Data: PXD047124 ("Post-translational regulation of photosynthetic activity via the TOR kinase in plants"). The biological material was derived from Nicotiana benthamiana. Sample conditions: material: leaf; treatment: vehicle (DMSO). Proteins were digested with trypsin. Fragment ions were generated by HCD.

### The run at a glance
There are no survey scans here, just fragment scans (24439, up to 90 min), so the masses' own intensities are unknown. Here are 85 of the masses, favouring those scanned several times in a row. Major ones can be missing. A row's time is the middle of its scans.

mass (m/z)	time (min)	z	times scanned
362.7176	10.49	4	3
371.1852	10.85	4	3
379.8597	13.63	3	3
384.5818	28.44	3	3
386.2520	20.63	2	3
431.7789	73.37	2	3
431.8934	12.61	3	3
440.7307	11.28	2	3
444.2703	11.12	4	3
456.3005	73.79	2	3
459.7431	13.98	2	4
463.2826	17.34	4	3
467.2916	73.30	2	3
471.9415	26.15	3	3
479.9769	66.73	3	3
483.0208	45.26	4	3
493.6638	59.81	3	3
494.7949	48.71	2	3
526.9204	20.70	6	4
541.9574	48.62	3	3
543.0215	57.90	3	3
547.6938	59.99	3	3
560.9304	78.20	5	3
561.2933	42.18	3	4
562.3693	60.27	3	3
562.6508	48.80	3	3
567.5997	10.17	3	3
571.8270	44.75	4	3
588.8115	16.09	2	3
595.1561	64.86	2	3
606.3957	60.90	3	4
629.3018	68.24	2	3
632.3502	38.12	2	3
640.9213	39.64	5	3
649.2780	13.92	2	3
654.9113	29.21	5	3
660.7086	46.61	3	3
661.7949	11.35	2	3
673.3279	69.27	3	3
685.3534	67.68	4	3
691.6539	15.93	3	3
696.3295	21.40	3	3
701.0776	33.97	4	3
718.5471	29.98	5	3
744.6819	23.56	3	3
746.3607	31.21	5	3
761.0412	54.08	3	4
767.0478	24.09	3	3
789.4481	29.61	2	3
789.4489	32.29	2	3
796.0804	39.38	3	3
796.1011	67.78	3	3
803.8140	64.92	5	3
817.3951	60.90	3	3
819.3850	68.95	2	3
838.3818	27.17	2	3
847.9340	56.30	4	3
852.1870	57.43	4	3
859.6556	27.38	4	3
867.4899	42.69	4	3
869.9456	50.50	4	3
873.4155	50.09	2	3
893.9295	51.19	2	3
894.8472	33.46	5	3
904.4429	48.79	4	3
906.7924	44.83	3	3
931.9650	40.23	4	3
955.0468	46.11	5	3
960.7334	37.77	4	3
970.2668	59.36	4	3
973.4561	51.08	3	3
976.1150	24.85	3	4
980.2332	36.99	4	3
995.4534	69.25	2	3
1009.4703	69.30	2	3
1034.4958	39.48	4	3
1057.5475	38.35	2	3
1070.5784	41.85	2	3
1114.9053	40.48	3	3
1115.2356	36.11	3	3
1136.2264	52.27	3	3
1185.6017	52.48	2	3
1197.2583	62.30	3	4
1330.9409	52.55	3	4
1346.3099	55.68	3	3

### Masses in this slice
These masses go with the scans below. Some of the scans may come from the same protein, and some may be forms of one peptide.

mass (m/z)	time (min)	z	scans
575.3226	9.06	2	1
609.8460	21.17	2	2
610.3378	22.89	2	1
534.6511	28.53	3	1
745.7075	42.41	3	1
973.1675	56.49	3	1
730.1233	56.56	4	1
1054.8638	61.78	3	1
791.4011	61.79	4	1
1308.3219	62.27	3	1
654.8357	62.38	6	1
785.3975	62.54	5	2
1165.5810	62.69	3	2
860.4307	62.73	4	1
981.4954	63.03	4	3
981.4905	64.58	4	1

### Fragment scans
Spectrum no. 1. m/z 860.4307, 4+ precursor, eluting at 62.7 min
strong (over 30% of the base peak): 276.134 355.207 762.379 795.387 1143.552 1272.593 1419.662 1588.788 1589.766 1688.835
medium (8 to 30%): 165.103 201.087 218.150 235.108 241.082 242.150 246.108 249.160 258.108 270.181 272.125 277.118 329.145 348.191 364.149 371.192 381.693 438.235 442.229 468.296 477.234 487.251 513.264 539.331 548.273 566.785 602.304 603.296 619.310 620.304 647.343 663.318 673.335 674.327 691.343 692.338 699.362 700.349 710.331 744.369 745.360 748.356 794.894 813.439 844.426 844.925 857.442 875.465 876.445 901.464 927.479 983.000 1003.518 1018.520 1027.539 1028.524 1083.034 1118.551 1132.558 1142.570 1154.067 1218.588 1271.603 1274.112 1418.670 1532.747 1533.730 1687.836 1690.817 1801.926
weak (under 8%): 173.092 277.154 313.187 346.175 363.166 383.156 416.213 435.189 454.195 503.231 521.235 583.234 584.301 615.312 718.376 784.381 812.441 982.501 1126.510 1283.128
Peptide call: FQSSAVAALQEAAEAYLVGLFEDTN[Deamidated]LC[Carbamidomethyl]AIHAK
Match confidence: probable, 95%
Runners-up: -
Annotation:
- 173.092: EA-28 internal
- 201.087: EA internal
- 218.150: y2
- 235.108: AY internal
- 242.150: LQ internal
- 246.108: SSA internal
- 249.160: YL-28 internal
- 258.108: QE internal
- 270.181: LVG internal
- 272.125: EAA internal
- 276.134: b2
- 277.118: FE internal
- 277.154: YL internal
- 313.187: ALQ internal
- 329.145: QEA internal
- 348.191: AYL internal
- 355.207: y3
- 363.166: b3
- 364.149: EAY internal
- 371.192: LQE internal
- 435.189: AEAY internal
- 442.229: ALQE internal
- 468.296: y4
- 477.234: EAYL internal
- 503.231: b5-18
- 521.235: b5
- 539.331: y5
- 602.304: b6-18
- 620.304: b6
- 673.335: b7-18
- 674.327: b7-17
- 691.343: b7
- 699.362: y6
- 710.331: y12(2+)
- 744.369: b8-18
- 745.360: b8-17
- 762.379: b8
- 795.387: y14(2+)
- 812.441: y7
- 844.925: y15(2+)
- 857.442: b9-18
- 875.465: b9
- 901.464: y16(2+)
- 927.479: y8
- 983.000: y17(2+)
- 1003.518: b10
- 1018.520: y18(2+)
- 1028.524: y9
- 1083.034: y19(2+)
- 1118.551: y20(2+)
- 1126.510: y10-17
- 1132.558: b11
- 1143.552: y10
- 1154.067: y21(2+)
- 1218.588: y22(2+)
- 1272.593: y11
- 1274.112: y23-17(2+)
- 1419.662: y12
- 1532.747: y13
- 1589.766: y14
- 1688.835: y15
- 1801.926: y16

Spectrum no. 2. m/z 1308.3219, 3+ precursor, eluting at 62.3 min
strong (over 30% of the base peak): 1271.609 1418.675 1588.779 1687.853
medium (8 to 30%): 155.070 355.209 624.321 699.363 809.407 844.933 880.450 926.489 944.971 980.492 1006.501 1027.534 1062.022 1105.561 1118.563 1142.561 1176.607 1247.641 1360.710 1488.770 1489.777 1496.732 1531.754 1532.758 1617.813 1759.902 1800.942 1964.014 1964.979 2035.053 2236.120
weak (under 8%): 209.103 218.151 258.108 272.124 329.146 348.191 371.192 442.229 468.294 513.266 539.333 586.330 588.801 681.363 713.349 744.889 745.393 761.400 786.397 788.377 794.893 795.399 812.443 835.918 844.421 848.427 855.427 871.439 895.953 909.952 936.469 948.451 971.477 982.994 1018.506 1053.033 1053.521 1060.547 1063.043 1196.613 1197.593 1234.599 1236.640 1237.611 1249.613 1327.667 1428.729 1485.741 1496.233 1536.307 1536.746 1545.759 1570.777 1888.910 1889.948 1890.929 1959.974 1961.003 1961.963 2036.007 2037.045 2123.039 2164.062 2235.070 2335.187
Relative to scan 1, the neutral mass is about 484.25 Da heavier. The peaks in common include scan 1's y2, y3, y4, y5, y6 and y7.
Peptide call: TDLRFQSSAVAALQEAAEAYLVGLFEDTNLC[Carbamidomethyl]AIHAK
Match confidence: confident, 99%
Runners-up: -
Annotation:
- 209.103: HA internal
- 218.151: y2
- 258.108: QE internal
- 272.124: EAA internal
- 329.146: QEA internal
- 348.191: AYL internal
- 355.209: y3
- 371.192: LQE internal
- 442.229: ALQE internal
- 468.294: y4
- 539.333: y5
- 588.801: b11(2+)
- 624.321: b12(2+)
- 699.363: y6
- 744.889: b14(2+)
- 745.393: b14(2+) isotope
- 761.400: b6
- 794.893: y14(2+)
- 795.399: y14(2+) isotope
- 809.407: b15(2+)
- 812.443: y7
- 835.918: b16-18(2+)
- 844.421: y15(2+)
- 844.933: b16(2+)
- 848.427: b7
- 871.439: b17-18(2+)
- 880.450: b17(2+)
- 926.489: y8
- 936.469: b18-17(2+)
- 944.971: b18(2+)
- 971.477: b19-18(2+)
- 980.492: b19(2+)
- 1006.501: b9
- 1027.534: y9
- 1053.033: b20-18(2+)
- 1053.521: b20-17(2+)
- 1062.022: b20(2+)
- 1105.561: b10
- 1118.563: b21(2+)
- 1142.561: y10
- 1176.607: b11
- 1196.613: b23(2+)
- 1247.641: b12
- 1271.609: y11
- 1360.710: b13
- 1418.675: y12
- 1485.741: y28-18(2+)
- 1488.770: b14
- 1489.777: b14 isotope
- 1531.754: y13
- 1532.758: y13 isotope
- 1570.777: y14-18
- 1588.779: y14
- 1617.813: b15
- 1687.853: y15
- 1759.902: b17
- 1800.942: y16
- 1888.910: b18
- 1959.974: b19
- 1964.014: y17
- 2035.053: y18
- 2123.039: b20
- 2164.062: y19
- 2236.120: b21
- 2335.187: b22

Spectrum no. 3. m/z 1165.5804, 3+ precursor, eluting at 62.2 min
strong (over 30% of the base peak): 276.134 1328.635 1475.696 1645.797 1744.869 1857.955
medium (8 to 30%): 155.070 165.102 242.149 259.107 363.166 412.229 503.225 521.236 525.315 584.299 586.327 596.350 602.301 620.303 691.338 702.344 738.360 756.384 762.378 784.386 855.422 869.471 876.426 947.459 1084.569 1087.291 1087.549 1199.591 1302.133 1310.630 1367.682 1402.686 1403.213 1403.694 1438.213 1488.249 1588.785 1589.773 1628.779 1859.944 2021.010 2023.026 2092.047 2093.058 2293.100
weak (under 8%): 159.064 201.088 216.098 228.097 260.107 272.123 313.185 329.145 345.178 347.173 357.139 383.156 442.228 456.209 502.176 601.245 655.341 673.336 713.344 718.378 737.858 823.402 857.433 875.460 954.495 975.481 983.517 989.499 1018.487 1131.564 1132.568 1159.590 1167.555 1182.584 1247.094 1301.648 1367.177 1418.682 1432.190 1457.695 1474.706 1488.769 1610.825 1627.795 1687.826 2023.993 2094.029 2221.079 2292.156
Relative to scan 1, the neutral mass is about 56.03 Da heavier. The peaks in common include scan 1's b2, b3, b5, b6, b7, b8, b9 and b11. Moved by the same mass: scan 1's y8 to 983.517, y9 to 1084.569, y10 to 1199.591, y11 to 1328.635, y12 to 1475.696.
Peptide call: FQSSAVAALQEAAEAYLVGLFEDTNLC[Carbamidomethyl]AIH[Carbamidomethyl]AK
Match confidence: likely, 70%
Runners-up: something else (unlikely, 30%)
Annotation:
- 201.088: EA internal
- 216.098: QS internal
- 242.149: LQ internal
- 259.107: b2-17
- 272.123: EAA internal
- 276.134: b2
- 313.185: ALQ internal
- 329.145: QEA internal
- 345.178: SSAV internal
- 363.166: b3
- 412.229: y3
- 442.228: ALQE internal
- 503.225: b5-18
- 521.236: b5
- 525.315: y4
- 596.350: y5
- 602.301: b6-18
- 620.303: b6
- 673.336: b7-18
- 691.338: b7
- 738.360: y12(2+)
- 756.384: y6
- 762.378: b8
- 823.402: y14(2+)
- 869.471: y7
- 875.460: b9
- 983.517: y8
- 1084.569: y9
- 1132.568: b11
- 1159.590: parent-18(3+)
- 1199.591: y10
- 1301.648: y23-18(2+)
- 1302.133: y23-17(2+)
- 1310.630: y23(2+)
- 1328.635: y11
- 1367.177: y24(2+)
- 1367.682: y24(2+) isotope
- 1402.686: y25(2+)
- 1403.694: b14
- 1438.213: y26(2+)
- 1457.695: b15-17
- 1474.706: b15
- 1475.696: y12
- 1588.785: y13
- 1627.795: y14-18
- 1628.779: y14-17
- 1645.797: y14
- 1744.869: y15
- 1857.955: y16
- 2021.010: y17
- 2092.047: y18
- 2093.058: y18 isotope
- 2221.079: y19
- 2292.156: y20

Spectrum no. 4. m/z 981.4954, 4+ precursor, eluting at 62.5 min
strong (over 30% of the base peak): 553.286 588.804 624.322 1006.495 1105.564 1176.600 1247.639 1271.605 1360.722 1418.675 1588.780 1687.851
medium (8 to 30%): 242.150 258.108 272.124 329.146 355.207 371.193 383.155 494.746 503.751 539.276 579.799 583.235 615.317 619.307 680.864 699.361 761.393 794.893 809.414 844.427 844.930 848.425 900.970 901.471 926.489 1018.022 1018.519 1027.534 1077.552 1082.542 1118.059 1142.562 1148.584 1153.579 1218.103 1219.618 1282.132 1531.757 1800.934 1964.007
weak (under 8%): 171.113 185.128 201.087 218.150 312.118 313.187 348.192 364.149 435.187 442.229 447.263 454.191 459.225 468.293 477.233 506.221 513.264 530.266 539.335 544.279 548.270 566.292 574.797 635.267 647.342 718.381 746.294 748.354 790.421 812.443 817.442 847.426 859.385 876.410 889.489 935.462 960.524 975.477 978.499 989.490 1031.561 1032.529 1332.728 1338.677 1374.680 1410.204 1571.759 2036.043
The same neutral mass as scan 2, in a different charge state and at about the same time. Shared peaks include that scan's y12, y13, y14, y14(2+), y15, y15(2+), y16 and y17.
Peptide call: TDLRFQSSAVAALQEAAEAYLVGLFEDTNLC[Carbamidomethyl]AIHAK
Match confidence: confident, 99%
Runners-up: -
Annotation:
- 171.113: AV internal
- 185.128: AL internal
- 201.087: EA internal
- 218.150: y2
- 242.150: LQ internal
- 258.108: QE internal
- 272.124: EAA internal
- 313.187: ALQ internal
- 329.146: QEA internal
- 348.192: AYL internal
- 355.207: y3
- 364.149: EAY internal
- 371.193: LQE internal
- 435.187: AEAY internal
- 442.229: ALQE internal
- 447.263: AYLV internal
- 459.225: b8-18(2+)
- 468.293: y4
- 477.233: EAYL internal
- 494.746: b9-18(2+)
- 503.751: b9(2+)
- 530.266: y14(3+)
- 539.335: y5
- 544.279: b10-18(2+)
- 553.286: b10(2+)
- 579.799: b11-18(2+)
- 588.804: b11(2+)
- 624.322: b12(2+)
- 680.864: b13(2+)
- 699.361: y6
- 761.393: b6
- 794.893: y14(2+)
- 809.414: b15(2+)
- 812.443: y7
- 844.427: y15(2+)
- 844.930: b16(2+)
- 848.425: b7
- 900.970: y16(2+)
- 901.471: y16(2+) isotope
- 926.489: y8
- 935.462: b8
- 978.499: a9
- 1006.495: b9
- 1018.022: y18(2+)
- 1018.519: y18(2+) isotope
- 1027.534: y9
- 1082.542: y19(2+)
- 1105.564: b10
- 1118.059: y20(2+)
- 1142.562: y10
- 1153.579: y21(2+)
- 1176.600: b11
- 1218.103: y22(2+)
- 1247.639: b12
- 1271.605: y11
- 1282.132: y23(2+)
- 1332.728: a13
- 1338.677: y24(2+)
- 1360.722: b13
- 1418.675: y12
- 1531.757: y13
- 1571.759: y14-17
- 1588.780: y14
- 1687.851: y15
- 1800.934: y16
- 1964.007: y17

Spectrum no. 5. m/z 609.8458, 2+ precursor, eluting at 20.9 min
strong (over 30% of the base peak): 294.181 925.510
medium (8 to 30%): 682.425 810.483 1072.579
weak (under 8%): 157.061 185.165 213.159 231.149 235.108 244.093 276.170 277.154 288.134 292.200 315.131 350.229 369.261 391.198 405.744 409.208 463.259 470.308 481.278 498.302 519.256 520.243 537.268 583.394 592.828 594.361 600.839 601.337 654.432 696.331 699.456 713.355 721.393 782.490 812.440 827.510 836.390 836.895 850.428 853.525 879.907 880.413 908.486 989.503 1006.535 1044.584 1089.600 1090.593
Peptide call: LVREIAQDFK
Match confidence: confident, 99%
Runners-up: -
Annotation:
- 185.165: a2
- 213.159: b2
- 244.093: QD internal
- 276.170: y2-18
- 277.154: y2-17
- 294.181: y2
- 315.131: AQD internal
- 369.261: b3
- 391.198: y3-18
- 405.744: b7(2+)
- 409.208: y3
- 463.259: b8(2+)
- 470.308: a4
- 481.278: b4-17
- 498.302: b4
- 519.256: y4-18
- 520.243: y4-17
- 537.268: y4
- 594.361: b5-17
- 600.839: parent-18(2+)
- 601.337: parent-17(2+)
- 654.432: a6
- 682.425: b6
- 721.393: y6
- 782.490: a7
- 810.483: b7
- 850.428: y7
- 908.486: b8-17
- 925.510: b8
- 989.503: y8-17
- 1006.535: y8
- 1044.584: a9
- 1072.579: b9

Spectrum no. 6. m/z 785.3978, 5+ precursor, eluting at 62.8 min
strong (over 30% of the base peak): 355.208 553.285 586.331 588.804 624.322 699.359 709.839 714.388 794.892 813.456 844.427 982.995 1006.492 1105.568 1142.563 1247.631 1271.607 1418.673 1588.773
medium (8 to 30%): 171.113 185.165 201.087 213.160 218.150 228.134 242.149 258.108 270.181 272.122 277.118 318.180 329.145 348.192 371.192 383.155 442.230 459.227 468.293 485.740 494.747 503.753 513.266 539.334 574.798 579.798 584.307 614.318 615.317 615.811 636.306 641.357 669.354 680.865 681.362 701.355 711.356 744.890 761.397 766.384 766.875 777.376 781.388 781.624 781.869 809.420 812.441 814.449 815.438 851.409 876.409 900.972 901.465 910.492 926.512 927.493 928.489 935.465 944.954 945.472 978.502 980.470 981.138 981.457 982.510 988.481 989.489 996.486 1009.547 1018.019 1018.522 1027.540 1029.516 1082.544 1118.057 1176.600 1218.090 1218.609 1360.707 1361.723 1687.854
The same neutral mass as scan 4, in a different charge state and at about the same time. Shared peaks include that scan's y14(2+), y15, y15(2+), y16(2+), y18(2+), y19(2+), y20(2+) and y22(2+).
Peptide call: TDLRFQSSAVAALQEAAEAYLVGLFEDTNLC[Carbamidomethyl]AIHAK
Match confidence: confident, 99%
Runners-up: -
Annotation:
- 171.113: AV internal
- 185.165: LV-28 internal
- 201.087: EA internal
- 213.160: LV internal
- 218.150: y2
- 228.134: NL internal
- 242.149: LQ internal
- 258.108: QE internal
- 270.181: LVG internal
- 272.122: EAA internal
- 277.118: FE internal
- 318.180: GLF internal
- 329.145: QEA internal
- 348.192: AYL internal
- 355.208: y3
- 371.192: LQE internal
- 442.230: ALQE internal
- 459.227: b8-18(2+)
- 468.293: y4
- 494.747: b9-18(2+)
- 503.753: b9(2+)
- 539.334: y5
- 553.285: b10(2+)
- 579.798: b11-18(2+)
- 588.804: b11(2+)
- 615.317: b5-18
- 615.811: b12-17(2+)
- 624.322: b12(2+)
- 636.306: y11(2+)
- 680.865: b13(2+)
- 681.362: b13(2+) isotope
- 699.359: y6
- 709.839: y12(2+)
- 744.890: b14(2+)
- 761.397: b6
- 766.384: y13(2+)
- 794.892: y14(2+)
- 809.420: b15(2+)
- 812.441: y7
- 844.427: y15(2+)
- 900.972: y16(2+)
- 935.465: b8
- 978.502: a9
- 982.510: y17(2+)
- 988.481: b9-18
- 989.489: b9-18 isotope
- 1006.492: b9
- 1018.019: y18(2+)
- 1018.522: y18(2+) isotope
- 1027.540: y9
- 1082.544: y19(2+)
- 1105.568: b10
- 1118.057: y20(2+)
- 1142.563: y10
- 1176.600: b11
- 1218.090: y22(2+)
- 1247.631: b12
- 1271.607: y11
- 1360.707: b13
- 1418.673: y12
- 1588.773: y14
- 1687.854: y15

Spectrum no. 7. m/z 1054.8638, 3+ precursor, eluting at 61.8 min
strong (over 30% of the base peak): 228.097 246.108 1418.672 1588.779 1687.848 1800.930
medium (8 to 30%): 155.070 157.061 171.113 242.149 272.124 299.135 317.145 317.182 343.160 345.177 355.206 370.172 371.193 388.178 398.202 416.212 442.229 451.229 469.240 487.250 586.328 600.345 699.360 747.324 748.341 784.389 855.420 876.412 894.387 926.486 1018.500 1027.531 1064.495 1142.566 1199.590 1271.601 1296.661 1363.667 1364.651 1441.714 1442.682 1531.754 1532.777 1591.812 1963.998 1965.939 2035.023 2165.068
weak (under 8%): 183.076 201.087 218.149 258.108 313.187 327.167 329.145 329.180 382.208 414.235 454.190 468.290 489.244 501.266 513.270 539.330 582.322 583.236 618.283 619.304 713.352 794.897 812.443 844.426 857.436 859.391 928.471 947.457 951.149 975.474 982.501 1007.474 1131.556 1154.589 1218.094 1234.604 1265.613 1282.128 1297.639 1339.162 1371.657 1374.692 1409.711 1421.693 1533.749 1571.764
Against scan 2, this peptide measures about 760.37 Da lighter. Recurring here: that scan's y13, y14, y14(2+), y15, y15(2+), y16, y17 and y18. Moved by the same mass: that scan's b10 to 345.177 (b4 here), b15 to 857.436 (b9 here), b19 to 1199.590 (b13 here).
Peptide call: SSAVAALQEAAEAYLVGLFEDTNLC[Carbamidomethyl]AIHAK
Match confidence: confident, 99%
Runners-up: -
Annotation:
- 157.061: b2-18
- 171.113: AV internal
- 183.076: EA-18 internal
- 201.087: EA internal
- 218.149: y2
- 228.097: b3-18
- 242.149: LQ internal
- 246.108: b3
- 258.108: QE internal
- 272.124: EAA internal
- 313.187: ALQ internal
- 317.182: a4
- 327.167: b4-18
- 329.145: QEA internal
- 329.180: TNL internal
- 343.160: AAEA internal
- 345.177: b4
- 355.206: y3
- 371.193: LQE internal
- 398.202: b5-18
- 416.212: b5
- 442.229: ALQE internal
- 468.290: y4
- 469.240: b6-18
- 487.250: b6
- 539.330: y5
- 582.322: b7-18
- 699.360: y6
- 794.897: y14(2+)
- 812.443: y7
- 844.426: y15(2+)
- 857.436: b9
- 926.486: y8
- 928.471: b10
- 982.501: y17(2+)
- 1027.531: y9
- 1142.566: y10
- 1199.590: b13
- 1218.094: y22(2+)
- 1271.601: y11
- 1282.128: y23(2+)
- 1409.711: y26(2+)
- 1418.672: y12
- 1531.754: y13
- 1571.764: y14-17
- 1588.779: y14
- 1687.848: y15
- 1800.930: y16
- 1963.998: y17
- 2035.023: y18

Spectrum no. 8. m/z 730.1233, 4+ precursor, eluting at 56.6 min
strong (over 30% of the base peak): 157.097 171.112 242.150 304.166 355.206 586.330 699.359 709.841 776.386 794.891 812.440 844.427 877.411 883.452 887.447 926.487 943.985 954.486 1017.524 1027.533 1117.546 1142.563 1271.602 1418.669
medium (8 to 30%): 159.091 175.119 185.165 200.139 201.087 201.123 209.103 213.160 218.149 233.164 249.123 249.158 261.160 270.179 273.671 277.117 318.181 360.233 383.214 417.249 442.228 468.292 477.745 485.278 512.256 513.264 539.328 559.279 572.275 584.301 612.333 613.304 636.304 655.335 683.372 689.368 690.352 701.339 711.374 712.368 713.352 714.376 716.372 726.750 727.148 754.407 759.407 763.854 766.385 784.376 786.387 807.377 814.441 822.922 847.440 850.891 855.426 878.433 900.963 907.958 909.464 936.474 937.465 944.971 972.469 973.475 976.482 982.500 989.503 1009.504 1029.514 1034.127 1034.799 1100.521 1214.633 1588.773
Against scan 7, the neutral mass is about 245.11 Da lighter. The peaks in common include scan 7's y9, y10, y11, y12, y14, y14(2+), y15(2+) and y17(2+). Shifted by that mass: scan 7's b5 to 171.112 (b2 here), b6 to 242.150 (b3 here), b9 to 612.333 (b6 here), b10 to 683.372 (b7 here), b13 to 954.486 (b10 here).
Peptide call: VAALQEAAEAYLVGLFEDTNLC[Carbamidomethyl]AIHAK
Match confidence: confident, 99%
Runners-up: -
Annotation:
- 157.097: VG internal
- 171.112: b2
- 185.165: LV-28 internal
- 200.139: y2-18
- 201.087: EA internal
- 201.123: y2-17
- 209.103: HA internal
- 213.160: LV internal
- 218.149: y2
- 233.164: LF-28 internal
- 242.150: b3
- 249.123: FE-28 internal
- 261.160: LF internal
- 270.179: LVG internal
- 277.117: FE internal
- 318.181: GLF internal
- 355.206: y3
- 417.249: VGLF internal
- 442.228: ALQE internal
- 468.292: y4
- 539.328: y5
- 612.333: b6
- 636.304: y11(2+)
- 655.335: y17(3+)
- 683.372: b7
- 699.359: y6
- 709.841: y12(2+)
- 754.407: b8
- 766.385: y13(2+)
- 794.891: y14(2+)
- 812.440: y7
- 844.427: y15(2+)
- 883.452: b9
- 900.963: y16(2+)
- 909.464: y8-17
- 926.487: y8
- 936.474: b10-18
- 937.465: b10-17
- 954.486: b10
- 982.500: y17(2+)
- 1009.504: y18-17(2+)
- 1027.533: y9
- 1100.521: b11-17
- 1117.546: b11
- 1142.563: y10
- 1271.602: y11
- 1418.669: y12
- 1588.773: y14

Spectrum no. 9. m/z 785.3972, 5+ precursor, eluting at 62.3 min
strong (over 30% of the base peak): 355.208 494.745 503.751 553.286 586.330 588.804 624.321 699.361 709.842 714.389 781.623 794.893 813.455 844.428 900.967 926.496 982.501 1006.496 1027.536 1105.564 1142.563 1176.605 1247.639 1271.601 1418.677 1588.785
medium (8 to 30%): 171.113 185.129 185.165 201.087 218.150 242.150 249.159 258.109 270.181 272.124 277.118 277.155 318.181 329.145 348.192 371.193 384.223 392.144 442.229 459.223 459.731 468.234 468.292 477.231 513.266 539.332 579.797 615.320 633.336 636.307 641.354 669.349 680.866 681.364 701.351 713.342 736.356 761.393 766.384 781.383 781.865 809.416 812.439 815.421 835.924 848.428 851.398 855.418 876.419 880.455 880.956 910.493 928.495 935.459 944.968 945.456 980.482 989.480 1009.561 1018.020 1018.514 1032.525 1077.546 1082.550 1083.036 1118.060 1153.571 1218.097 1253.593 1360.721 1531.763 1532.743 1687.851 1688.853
The same neutral mass as scan 4, in a different charge state and at about the same time. Shared peaks include that scan's y15, y15(2+), y16(2+), y18(2+), y19(2+), y20(2+), y21(2+) and y22(2+).
Peptide call: TDLRFQSSAVAALQEAAEAYLVGLFEDTNLC[Carbamidomethyl]AIHAK
Match confidence: confident, 99%
Runners-up: -
Annotation:
- 171.113: AV internal
- 185.129: AL internal
- 201.087: EA internal
- 218.150: y2
- 242.150: LQ internal
- 249.159: YL-28 internal
- 258.109: QE internal
- 270.181: LVG internal
- 272.124: EAA internal
- 277.118: FE internal
- 277.155: YL internal
- 318.181: GLF internal
- 329.145: QEA internal
- 348.192: AYL internal
- 355.208: y3
- 371.193: LQE internal
- 384.223: AALQ internal
- 392.144: FED internal
- 442.229: ALQE internal
- 459.223: b8-18(2+)
- 468.234: b8(2+)
- 468.292: y4
- 477.231: EAYL internal
- 494.745: b9-18(2+)
- 503.751: b9(2+)
- 539.332: y5
- 553.286: b10(2+)
- 579.797: b11-18(2+)
- 588.804: b11(2+)
- 615.320: b5-18
- 624.321: b12(2+)
- 633.336: b5
- 636.307: y11(2+)
- 680.866: b13(2+)
- 681.364: b13(2+) isotope
- 699.361: y6
- 709.842: y12(2+)
- 761.393: b6
- 766.384: y13(2+)
- 794.893: y14(2+)
- 809.416: b15(2+)
- 812.439: y7
- 835.924: b16-18(2+)
- 844.428: y15(2+)
- 848.428: b7
- 880.455: b17(2+)
- 880.956: b17(2+) isotope
- 900.967: y16(2+)
- 926.496: y8
- 935.459: b8
- 944.968: b18(2+)
- 982.501: y17(2+)
- 1006.496: b9
- 1018.020: y18(2+)
- 1018.514: y18(2+) isotope
- 1027.536: y9
- 1082.550: y19(2+)
- 1105.564: b10
- 1118.060: y20(2+)
- 1142.563: y10
- 1153.571: y21(2+)
- 1176.605: b11
- 1218.097: y22(2+)
- 1247.639: b12
- 1253.593: y11-18
- 1271.601: y11
- 1360.721: b13
- 1418.677: y12
- 1531.763: y13
- 1588.785: y14
- 1687.851: y15
- 1688.853: b16

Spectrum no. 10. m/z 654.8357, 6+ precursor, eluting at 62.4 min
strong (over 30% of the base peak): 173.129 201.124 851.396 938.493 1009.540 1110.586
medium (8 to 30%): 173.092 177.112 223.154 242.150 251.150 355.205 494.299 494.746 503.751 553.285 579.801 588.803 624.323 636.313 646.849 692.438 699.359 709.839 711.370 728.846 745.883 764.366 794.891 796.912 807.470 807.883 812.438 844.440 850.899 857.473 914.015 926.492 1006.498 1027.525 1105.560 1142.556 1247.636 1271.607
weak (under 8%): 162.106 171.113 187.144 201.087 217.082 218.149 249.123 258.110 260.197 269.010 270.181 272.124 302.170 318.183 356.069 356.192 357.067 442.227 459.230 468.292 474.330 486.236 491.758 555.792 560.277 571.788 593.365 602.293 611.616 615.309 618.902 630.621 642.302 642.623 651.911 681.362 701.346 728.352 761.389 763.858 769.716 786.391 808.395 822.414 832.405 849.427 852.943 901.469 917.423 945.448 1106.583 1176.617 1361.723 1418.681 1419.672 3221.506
Peptide call: TDLRFQSSAVAALQEAAEAYLVGLFEDTNLC[Carbamidomethyl]AIHAK selected as M+1
Match confidence: confident, 98%
Runners-up: -
Annotation:
- 201.124: y2-17
- 217.082: b2
- 218.149: y2
- 242.150: AVA internal
- 270.181: LVG internal
- 272.124: EAA internal
- 302.170: a3
- 318.183: GLF internal
- 355.205: y3
- 442.227: ALQE internal
- 459.230: b8-18(2+)
- 468.292: y4
- 494.746: b9-18(2+)
- 503.751: b9(2+)
- 553.285: b10(2+)
- 571.788: y10(2+)
- 579.801: b11-18(2+)
- 588.803: b11(2+)
- 615.309: b12-18(2+)
- 624.323: b12(2+)
- 636.313: y11(2+)
- 699.359: y6
- 709.839: y12(2+)
- 761.389: b6
- 786.391: y14-17(2+)
- 794.891: y14(2+)
- 812.438: y7
- 844.440: y15(2+)
- 926.492: y8
- 1006.498: b9
- 1009.540: y9-18
- 1027.525: y9
- 1105.560: b10
- 1142.556: y10
- 1176.617: b11
- 1247.636: b12
- 1271.607: y11
- 1418.681: y12

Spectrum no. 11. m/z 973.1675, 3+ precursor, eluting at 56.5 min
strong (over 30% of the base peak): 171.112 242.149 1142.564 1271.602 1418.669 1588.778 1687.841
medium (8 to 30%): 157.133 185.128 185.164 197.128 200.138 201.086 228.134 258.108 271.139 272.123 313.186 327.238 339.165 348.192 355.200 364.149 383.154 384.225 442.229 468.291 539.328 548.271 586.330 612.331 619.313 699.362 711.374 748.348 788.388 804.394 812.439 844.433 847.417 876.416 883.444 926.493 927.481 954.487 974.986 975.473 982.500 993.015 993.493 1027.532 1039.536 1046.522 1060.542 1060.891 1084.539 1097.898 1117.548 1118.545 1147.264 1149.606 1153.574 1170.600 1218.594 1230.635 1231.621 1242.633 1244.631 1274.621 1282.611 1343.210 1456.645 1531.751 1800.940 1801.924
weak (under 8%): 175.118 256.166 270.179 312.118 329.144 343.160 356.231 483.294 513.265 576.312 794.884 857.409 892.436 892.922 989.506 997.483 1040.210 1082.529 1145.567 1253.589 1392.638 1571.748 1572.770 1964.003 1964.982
Same neutral mass as scan 8, at another charge and at about the same time. Shared peaks include scan 8's y9, y10, y11, y12, y14, y14(2+), y15(2+) and y17(2+).
Peptide call: VAALQEAAEAYLVGLFEDTNLC[Carbamidomethyl]AIHAK
Match confidence: confident, 99%
Runners-up: -
Annotation:
- 157.133: AL-28 internal
- 171.112: b2
- 185.128: AL internal
- 200.138: y2-18
- 201.086: EA internal
- 228.134: NL internal
- 242.149: b3
- 256.166: AAL internal
- 258.108: QE internal
- 270.179: LVG internal
- 272.123: EAA internal
- 313.186: ALQ internal
- 329.144: QEA internal
- 343.160: AAEA internal
- 348.192: AYL internal
- 364.149: EAY internal
- 384.225: AALQ internal
- 442.229: ALQE internal
- 468.291: y4
- 483.294: b5
- 539.328: y5
- 612.331: b6
- 699.362: y6
- 794.884: y14(2+)
- 812.439: y7
- 844.433: y15(2+)
- 883.444: b9
- 926.493: y8
- 954.487: b10
- 982.500: y17(2+)
- 1027.532: y9
- 1082.529: y19(2+)
- 1117.548: b11
- 1118.545: b11 isotope
- 1142.564: y10
- 1153.574: y21(2+)
- 1230.635: b12
- 1253.589: y11-18
- 1271.602: y11
- 1418.669: y12
- 1531.751: y13
- 1571.748: y14-17
- 1588.778: y14
- 1687.841: y15
- 1800.940: y16
- 1964.003: y17

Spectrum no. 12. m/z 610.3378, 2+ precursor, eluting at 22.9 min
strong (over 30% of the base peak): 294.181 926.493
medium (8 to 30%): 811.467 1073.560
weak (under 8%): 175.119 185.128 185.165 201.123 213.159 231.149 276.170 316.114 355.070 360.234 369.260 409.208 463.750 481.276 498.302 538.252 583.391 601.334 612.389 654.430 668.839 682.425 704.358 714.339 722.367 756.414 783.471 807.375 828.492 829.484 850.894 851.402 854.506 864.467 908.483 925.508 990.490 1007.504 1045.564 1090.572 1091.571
Against scan 5, the neutral mass is about 0.98 Da heavier. Recurring here: that scan's b2, b3, b4, b6, y2 and y3. Shifted by that mass, divided by the ion's charge: that scan's b7 to 811.467, b8 to 926.493, b8(2+) to 463.750, b9 to 1073.560, y4 to 538.252.
Peptide call: LVREIAQ[Deamidated]DFK
Match confidence: confident, 99%
Runners-up: -
Annotation:
- 185.128: IA internal
- 185.165: a2
- 213.159: b2
- 276.170: y2-18
- 294.181: y2
- 316.114: AQ[Deamidated]D internal
- 369.260: b3
- 409.208: y3
- 463.750: b8(2+)
- 481.276: b4-17
- 498.302: b4
- 538.252: y4
- 601.334: parent-18(2+)
- 654.430: a6
- 682.425: b6
- 704.358: y6-18
- 722.367: y6
- 783.471: a7
- 811.467: b7
- 908.483: b8-18
- 926.493: b8
- 990.490: y8-17
- 1045.564: a9
- 1073.560: b9

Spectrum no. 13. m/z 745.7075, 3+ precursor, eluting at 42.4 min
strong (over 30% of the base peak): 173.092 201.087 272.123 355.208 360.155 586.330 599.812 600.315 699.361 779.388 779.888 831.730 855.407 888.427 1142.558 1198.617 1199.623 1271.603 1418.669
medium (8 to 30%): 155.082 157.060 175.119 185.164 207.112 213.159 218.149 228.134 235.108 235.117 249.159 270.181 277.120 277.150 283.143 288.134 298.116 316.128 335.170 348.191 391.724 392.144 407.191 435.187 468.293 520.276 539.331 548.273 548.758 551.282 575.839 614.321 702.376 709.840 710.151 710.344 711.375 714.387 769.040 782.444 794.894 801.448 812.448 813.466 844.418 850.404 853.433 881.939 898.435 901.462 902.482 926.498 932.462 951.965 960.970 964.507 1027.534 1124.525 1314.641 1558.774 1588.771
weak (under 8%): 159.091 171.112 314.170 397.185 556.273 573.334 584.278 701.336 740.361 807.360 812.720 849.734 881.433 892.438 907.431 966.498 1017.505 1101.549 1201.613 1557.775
Compared with scan 8, the neutral mass is about 682.36 Da lighter. Shared peaks include scan 8's y9, y10, y11, y12, y12(2+), y14, y14(2+) and y15(2+). Moved by the same mass: scan 8's b9 to 201.087 (b2 here), b10 to 272.123 (b3 here), b11 to 435.187 (b4 here).
Peptide call: AEAYLVGLFEDTNLC[Carbamidomethyl]AIHAK
Match confidence: confident, 99%
Runners-up: -
Annotation:
- 173.092: a2
- 201.087: b2
- 218.149: y2
- 270.181: LVG internal
- 272.123: b3
- 348.191: AYL internal
- 355.208: y3
- 392.144: FED internal
- 407.191: a4
- 435.187: b4
- 468.293: y4
- 520.276: a5
- 539.331: y5
- 548.273: b5
- 699.361: y6
- 709.840: y12(2+)
- 710.344: y12(2+) isotope
- 794.894: y14(2+)
- 812.448: y7
- 844.418: y15(2+)
- 926.498: y8
- 964.507: b9
- 1027.534: y9
- 1142.558: y10
- 1271.603: y11
- 1418.669: y12
- 1588.771: y14

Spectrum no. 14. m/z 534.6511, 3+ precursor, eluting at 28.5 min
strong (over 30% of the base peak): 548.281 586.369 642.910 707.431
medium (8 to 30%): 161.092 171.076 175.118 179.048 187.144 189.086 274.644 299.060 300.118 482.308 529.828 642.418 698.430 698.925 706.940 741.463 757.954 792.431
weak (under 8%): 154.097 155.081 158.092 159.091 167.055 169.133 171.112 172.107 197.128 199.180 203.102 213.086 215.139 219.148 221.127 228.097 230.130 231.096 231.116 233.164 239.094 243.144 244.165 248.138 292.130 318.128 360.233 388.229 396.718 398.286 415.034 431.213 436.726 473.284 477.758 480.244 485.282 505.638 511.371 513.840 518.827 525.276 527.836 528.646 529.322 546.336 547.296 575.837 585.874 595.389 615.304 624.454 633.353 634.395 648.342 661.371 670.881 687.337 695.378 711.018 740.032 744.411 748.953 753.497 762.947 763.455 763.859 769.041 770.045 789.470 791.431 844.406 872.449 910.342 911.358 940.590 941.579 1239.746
Peptide call: STELLIRKLPFQ[Deamidated]R
Match confidence: confident, 98%
Runners-up: -
Annotation:
- 158.092: y1-17
- 161.092: a2
- 171.076: b2-18
- 175.118: y1
- 189.086: b2
- 203.102: TE-28 internal
- 213.086: TE-18 internal
- 231.096: TE internal
- 274.644: y4(2+)
- 300.118: b3-18
- 318.128: b3
- 398.286: IRK internal
- 431.213: b4
- 473.284: y7(2+)
- 505.638: y12(3+)
- 511.371: LIRK internal
- 518.827: b9-18(2+)
- 527.836: b9(2+)
- 528.646: parent-18(3+)
- 529.828: y8(2+)
- 548.281: y4
- 586.369: y9(2+)
- 634.395: y10-17(2+)
- 642.910: y10(2+)
- 661.371: y5
- 698.430: y11-18(2+)
- 698.925: y11-17(2+)
- 707.431: y11(2+)
- 748.953: y12-18(2+)
- 757.954: y12(2+)
- 789.470: y6
- 941.579: b8

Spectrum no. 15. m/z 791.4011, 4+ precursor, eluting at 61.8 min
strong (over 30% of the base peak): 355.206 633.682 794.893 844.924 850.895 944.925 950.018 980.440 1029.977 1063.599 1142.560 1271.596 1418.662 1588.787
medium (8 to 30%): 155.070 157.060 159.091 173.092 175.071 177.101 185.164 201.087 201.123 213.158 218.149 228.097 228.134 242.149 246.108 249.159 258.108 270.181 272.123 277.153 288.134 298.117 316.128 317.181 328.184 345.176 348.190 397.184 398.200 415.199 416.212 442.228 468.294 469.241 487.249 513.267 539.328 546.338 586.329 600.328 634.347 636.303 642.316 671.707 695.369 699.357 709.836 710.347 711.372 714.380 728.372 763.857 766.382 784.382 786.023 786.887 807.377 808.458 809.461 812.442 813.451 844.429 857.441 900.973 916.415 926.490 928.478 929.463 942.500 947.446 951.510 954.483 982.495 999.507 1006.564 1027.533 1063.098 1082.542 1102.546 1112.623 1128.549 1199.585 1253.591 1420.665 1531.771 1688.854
Same neutral mass as scan 7, at another charge and at about the same time. The peaks in common include scan 7's y10, y11, y12, y13, y14, y14(2+), y15(2+) and y17(2+).
Peptide call: SSAVAALQEAAEAYLVGLFEDTNLC[Carbamidomethyl]AIHAK
Match confidence: confident, 99%
Runners-up: -
Annotation:
- 157.060: b2-18
- 175.071: b2
- 201.123: y2-17
- 218.149: y2
- 228.097: b3-18
- 242.149: AVA internal
- 246.108: b3
- 270.181: LVG internal
- 272.123: EAA internal
- 317.181: a4
- 345.176: b4
- 348.190: AYL internal
- 355.206: y3
- 398.200: b5-18
- 416.212: b5
- 442.228: ALQE internal
- 468.294: y4
- 469.241: b6-18
- 487.249: b6
- 539.328: y5
- 600.328: b7
- 636.303: y11(2+)
- 699.357: y6
- 709.836: y12(2+)
- 711.372: b8-17
- 766.382: y13(2+)
- 786.887: parent-18(4+)
- 794.893: y14(2+)
- 812.442: y7
- 844.429: y15(2+)
- 844.924: y15(2+) isotope
- 857.441: b9
- 900.973: y16(2+)
- 926.490: y8
- 928.478: b10
- 982.495: y17(2+)
- 999.507: b11
- 1027.533: y9
- 1082.542: y19(2+)
- 1128.549: b12
- 1142.560: y10
- 1199.585: b13
- 1253.591: y11-18
- 1271.596: y11
- 1418.662: y12
- 1531.771: y13
- 1588.787: y14

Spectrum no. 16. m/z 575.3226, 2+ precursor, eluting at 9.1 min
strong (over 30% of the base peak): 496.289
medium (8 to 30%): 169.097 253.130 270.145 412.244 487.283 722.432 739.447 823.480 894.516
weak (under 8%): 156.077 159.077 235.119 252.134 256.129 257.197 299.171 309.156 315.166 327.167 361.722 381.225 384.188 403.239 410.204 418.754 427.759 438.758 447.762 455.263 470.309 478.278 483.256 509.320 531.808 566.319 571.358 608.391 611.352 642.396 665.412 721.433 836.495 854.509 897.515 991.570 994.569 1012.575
Peptide call: SAPATGGVKKPH
Match confidence: confident, 99%
Runners-up: -
Annotation:
- 156.077: y1
- 159.077: b2
- 169.097: AP internal
- 235.119: y2-18
- 252.134: PAT-18 internal
- 253.130: y2
- 256.129: b3
- 257.197: KK internal
- 270.145: PAT internal
- 299.171: a4
- 309.156: b4-18
- 315.166: TGGV internal
- 327.167: b4
- 361.722: y7(2+)
- 381.225: y3
- 384.188: PATGG internal
- 403.239: y8-18(2+)
- 410.204: b5-18
- 412.244: y8(2+)
- 438.758: y9-18(2+)
- 447.762: y9(2+)
- 483.256: PATGGV internal
- 487.283: y10-18(2+)
- 496.289: y10(2+)
- 509.320: y4
- 531.808: y11(2+)
- 566.319: parent-18(2+)
- 608.391: y5
- 665.412: y6
- 722.432: y7
- 823.480: y8
- 894.516: y9
- 897.515: b10
- 991.570: y10
- 994.569: b11

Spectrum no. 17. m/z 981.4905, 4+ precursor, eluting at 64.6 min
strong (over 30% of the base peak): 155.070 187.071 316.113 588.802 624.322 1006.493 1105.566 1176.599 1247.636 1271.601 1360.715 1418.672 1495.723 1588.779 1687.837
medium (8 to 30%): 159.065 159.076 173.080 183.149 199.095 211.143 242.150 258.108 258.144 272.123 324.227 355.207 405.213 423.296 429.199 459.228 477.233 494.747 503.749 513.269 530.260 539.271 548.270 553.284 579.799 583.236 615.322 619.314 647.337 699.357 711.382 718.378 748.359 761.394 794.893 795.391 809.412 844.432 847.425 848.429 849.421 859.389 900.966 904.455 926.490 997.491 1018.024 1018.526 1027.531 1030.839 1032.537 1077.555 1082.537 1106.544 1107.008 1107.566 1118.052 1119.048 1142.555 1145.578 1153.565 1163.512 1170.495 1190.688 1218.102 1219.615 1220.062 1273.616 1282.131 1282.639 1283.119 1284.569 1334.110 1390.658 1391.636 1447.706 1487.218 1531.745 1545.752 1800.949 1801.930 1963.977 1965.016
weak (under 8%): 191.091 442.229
The same neutral mass as scan 2, in a different charge state, but 2 min later. Shared peaks include scan 2's y12, y13, y14, y14(2+), y15, y15(2+), y16 and y17.
Peptide call: TDLRFQSSAVAALQEAAEAYLVGLFEDTNLC[Carbamidomethyl]AIHAK
Match confidence: probable, 90%
Runners-up: -
Annotation:
- 159.076: SA internal
- 242.150: LQ internal
- 258.108: QE internal
- 258.144: SAV internal
- 272.123: EAA internal
- 355.207: y3
- 442.229: ALQE internal
- 459.228: b8-18(2+)
- 477.233: EAYL internal
- 494.747: b9-18(2+)
- 503.749: b9(2+)
- 530.260: y14(3+)
- 553.284: b10(2+)
- 579.799: b11-18(2+)
- 588.802: b11(2+)
- 615.322: b5-18
- 624.322: b12(2+)
- 699.357: y6
- 761.394: b6
- 794.893: y14(2+)
- 795.391: y14(2+) isotope
- 809.412: b15(2+)
- 844.432: y15(2+)
- 848.429: b7
- 900.966: y16(2+)
- 926.490: y8
- 1006.493: b9
- 1018.024: y18(2+)
- 1018.526: y18(2+) isotope
- 1027.531: y9
- 1082.537: y19(2+)
- 1105.566: b10
- 1118.052: y20(2+)
- 1142.555: y10
- 1153.565: y21(2+)
- 1176.599: b11
- 1218.102: y22(2+)
- 1247.636: b12
- 1271.601: y11
- 1273.616: y23-17(2+)
- 1282.131: y23(2+)
- 1282.639: y23(2+) isotope
- 1360.715: b13
- 1418.672: y12
- 1531.745: y13
- 1588.779: y14
- 1687.837: y15
- 1800.949: y16
- 1963.977: y17

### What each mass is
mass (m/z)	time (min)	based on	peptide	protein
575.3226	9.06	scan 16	SAPATGGVKKPH	B34
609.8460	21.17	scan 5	LVREIAQDFK	B34 (or a close relative)
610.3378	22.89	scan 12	LVREIAQ[Deamidated]DFK	B34 (or a close relative)
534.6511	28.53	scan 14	STELLIRKLPFQ[Deamidated]R	B34 (or a close relative)
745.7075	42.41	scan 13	AEAYLVGLFEDTNLC[Carbamidomethyl]AIHAK	B34 (or a close relative)
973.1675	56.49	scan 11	VAALQEAAEAYLVGLFEDTNLC[Carbamidomethyl]AIHAK	B34
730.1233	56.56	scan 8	VAALQEAAEAYLVGLFEDTNLC[Carbamidomethyl]AIHAK	B34
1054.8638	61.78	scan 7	SSAVAALQEAAEAYLVGLFEDTNLC[Carbamidomethyl]AIHAK	B34
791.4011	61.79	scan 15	SSAVAALQEAAEAYLVGLFEDTNLC[Carbamidomethyl]AIHAK	B34
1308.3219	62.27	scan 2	TDLRFQSSAVAALQEAAEAYLVGLFEDTNLC[Carbamidomethyl]AIHAK	B34
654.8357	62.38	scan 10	TDLRFQSSAVAALQEAAEAYLVGLFEDTNLC[Carbamidomethyl]AIHAK selected as M+1	B34
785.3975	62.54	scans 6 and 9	TDLRFQSSAVAALQEAAEAYLVGLFEDTNLC[Carbamidomethyl]AIHAK	B34
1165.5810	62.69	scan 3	FQSSAVAALQEAAEAYLVGLFEDTNLC[Carbamidomethyl]AIH[Carbamidomethyl]AK (uncertain)	B34, if the peptide is right
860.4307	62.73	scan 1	FQSSAVAALQEAAEAYLVGLFEDTN[Deamidated]LC[Carbamidomethyl]AIHAK	B34
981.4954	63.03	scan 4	TDLRFQSSAVAALQEAAEAYLVGLFEDTNLC[Carbamidomethyl]AIHAK	B34
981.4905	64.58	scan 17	TDLRFQSSAVAALQEAAEAYLVGLFEDTNLC[Carbamidomethyl]AIHAK	B34

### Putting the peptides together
- Scans 1, 2, 4, 5, 6, 7, 8, 9, 10, 11, 12, 13, 14, 15, 16 and 17: 8 peptides of Histone H3.2 (B34, Q76MV0, Nicotiana tabacum). These scans cover residues 29-40 and 58-116 of its 136 residues. 3 of the peptides could also come from a close relative. Scan 3 may belong here too.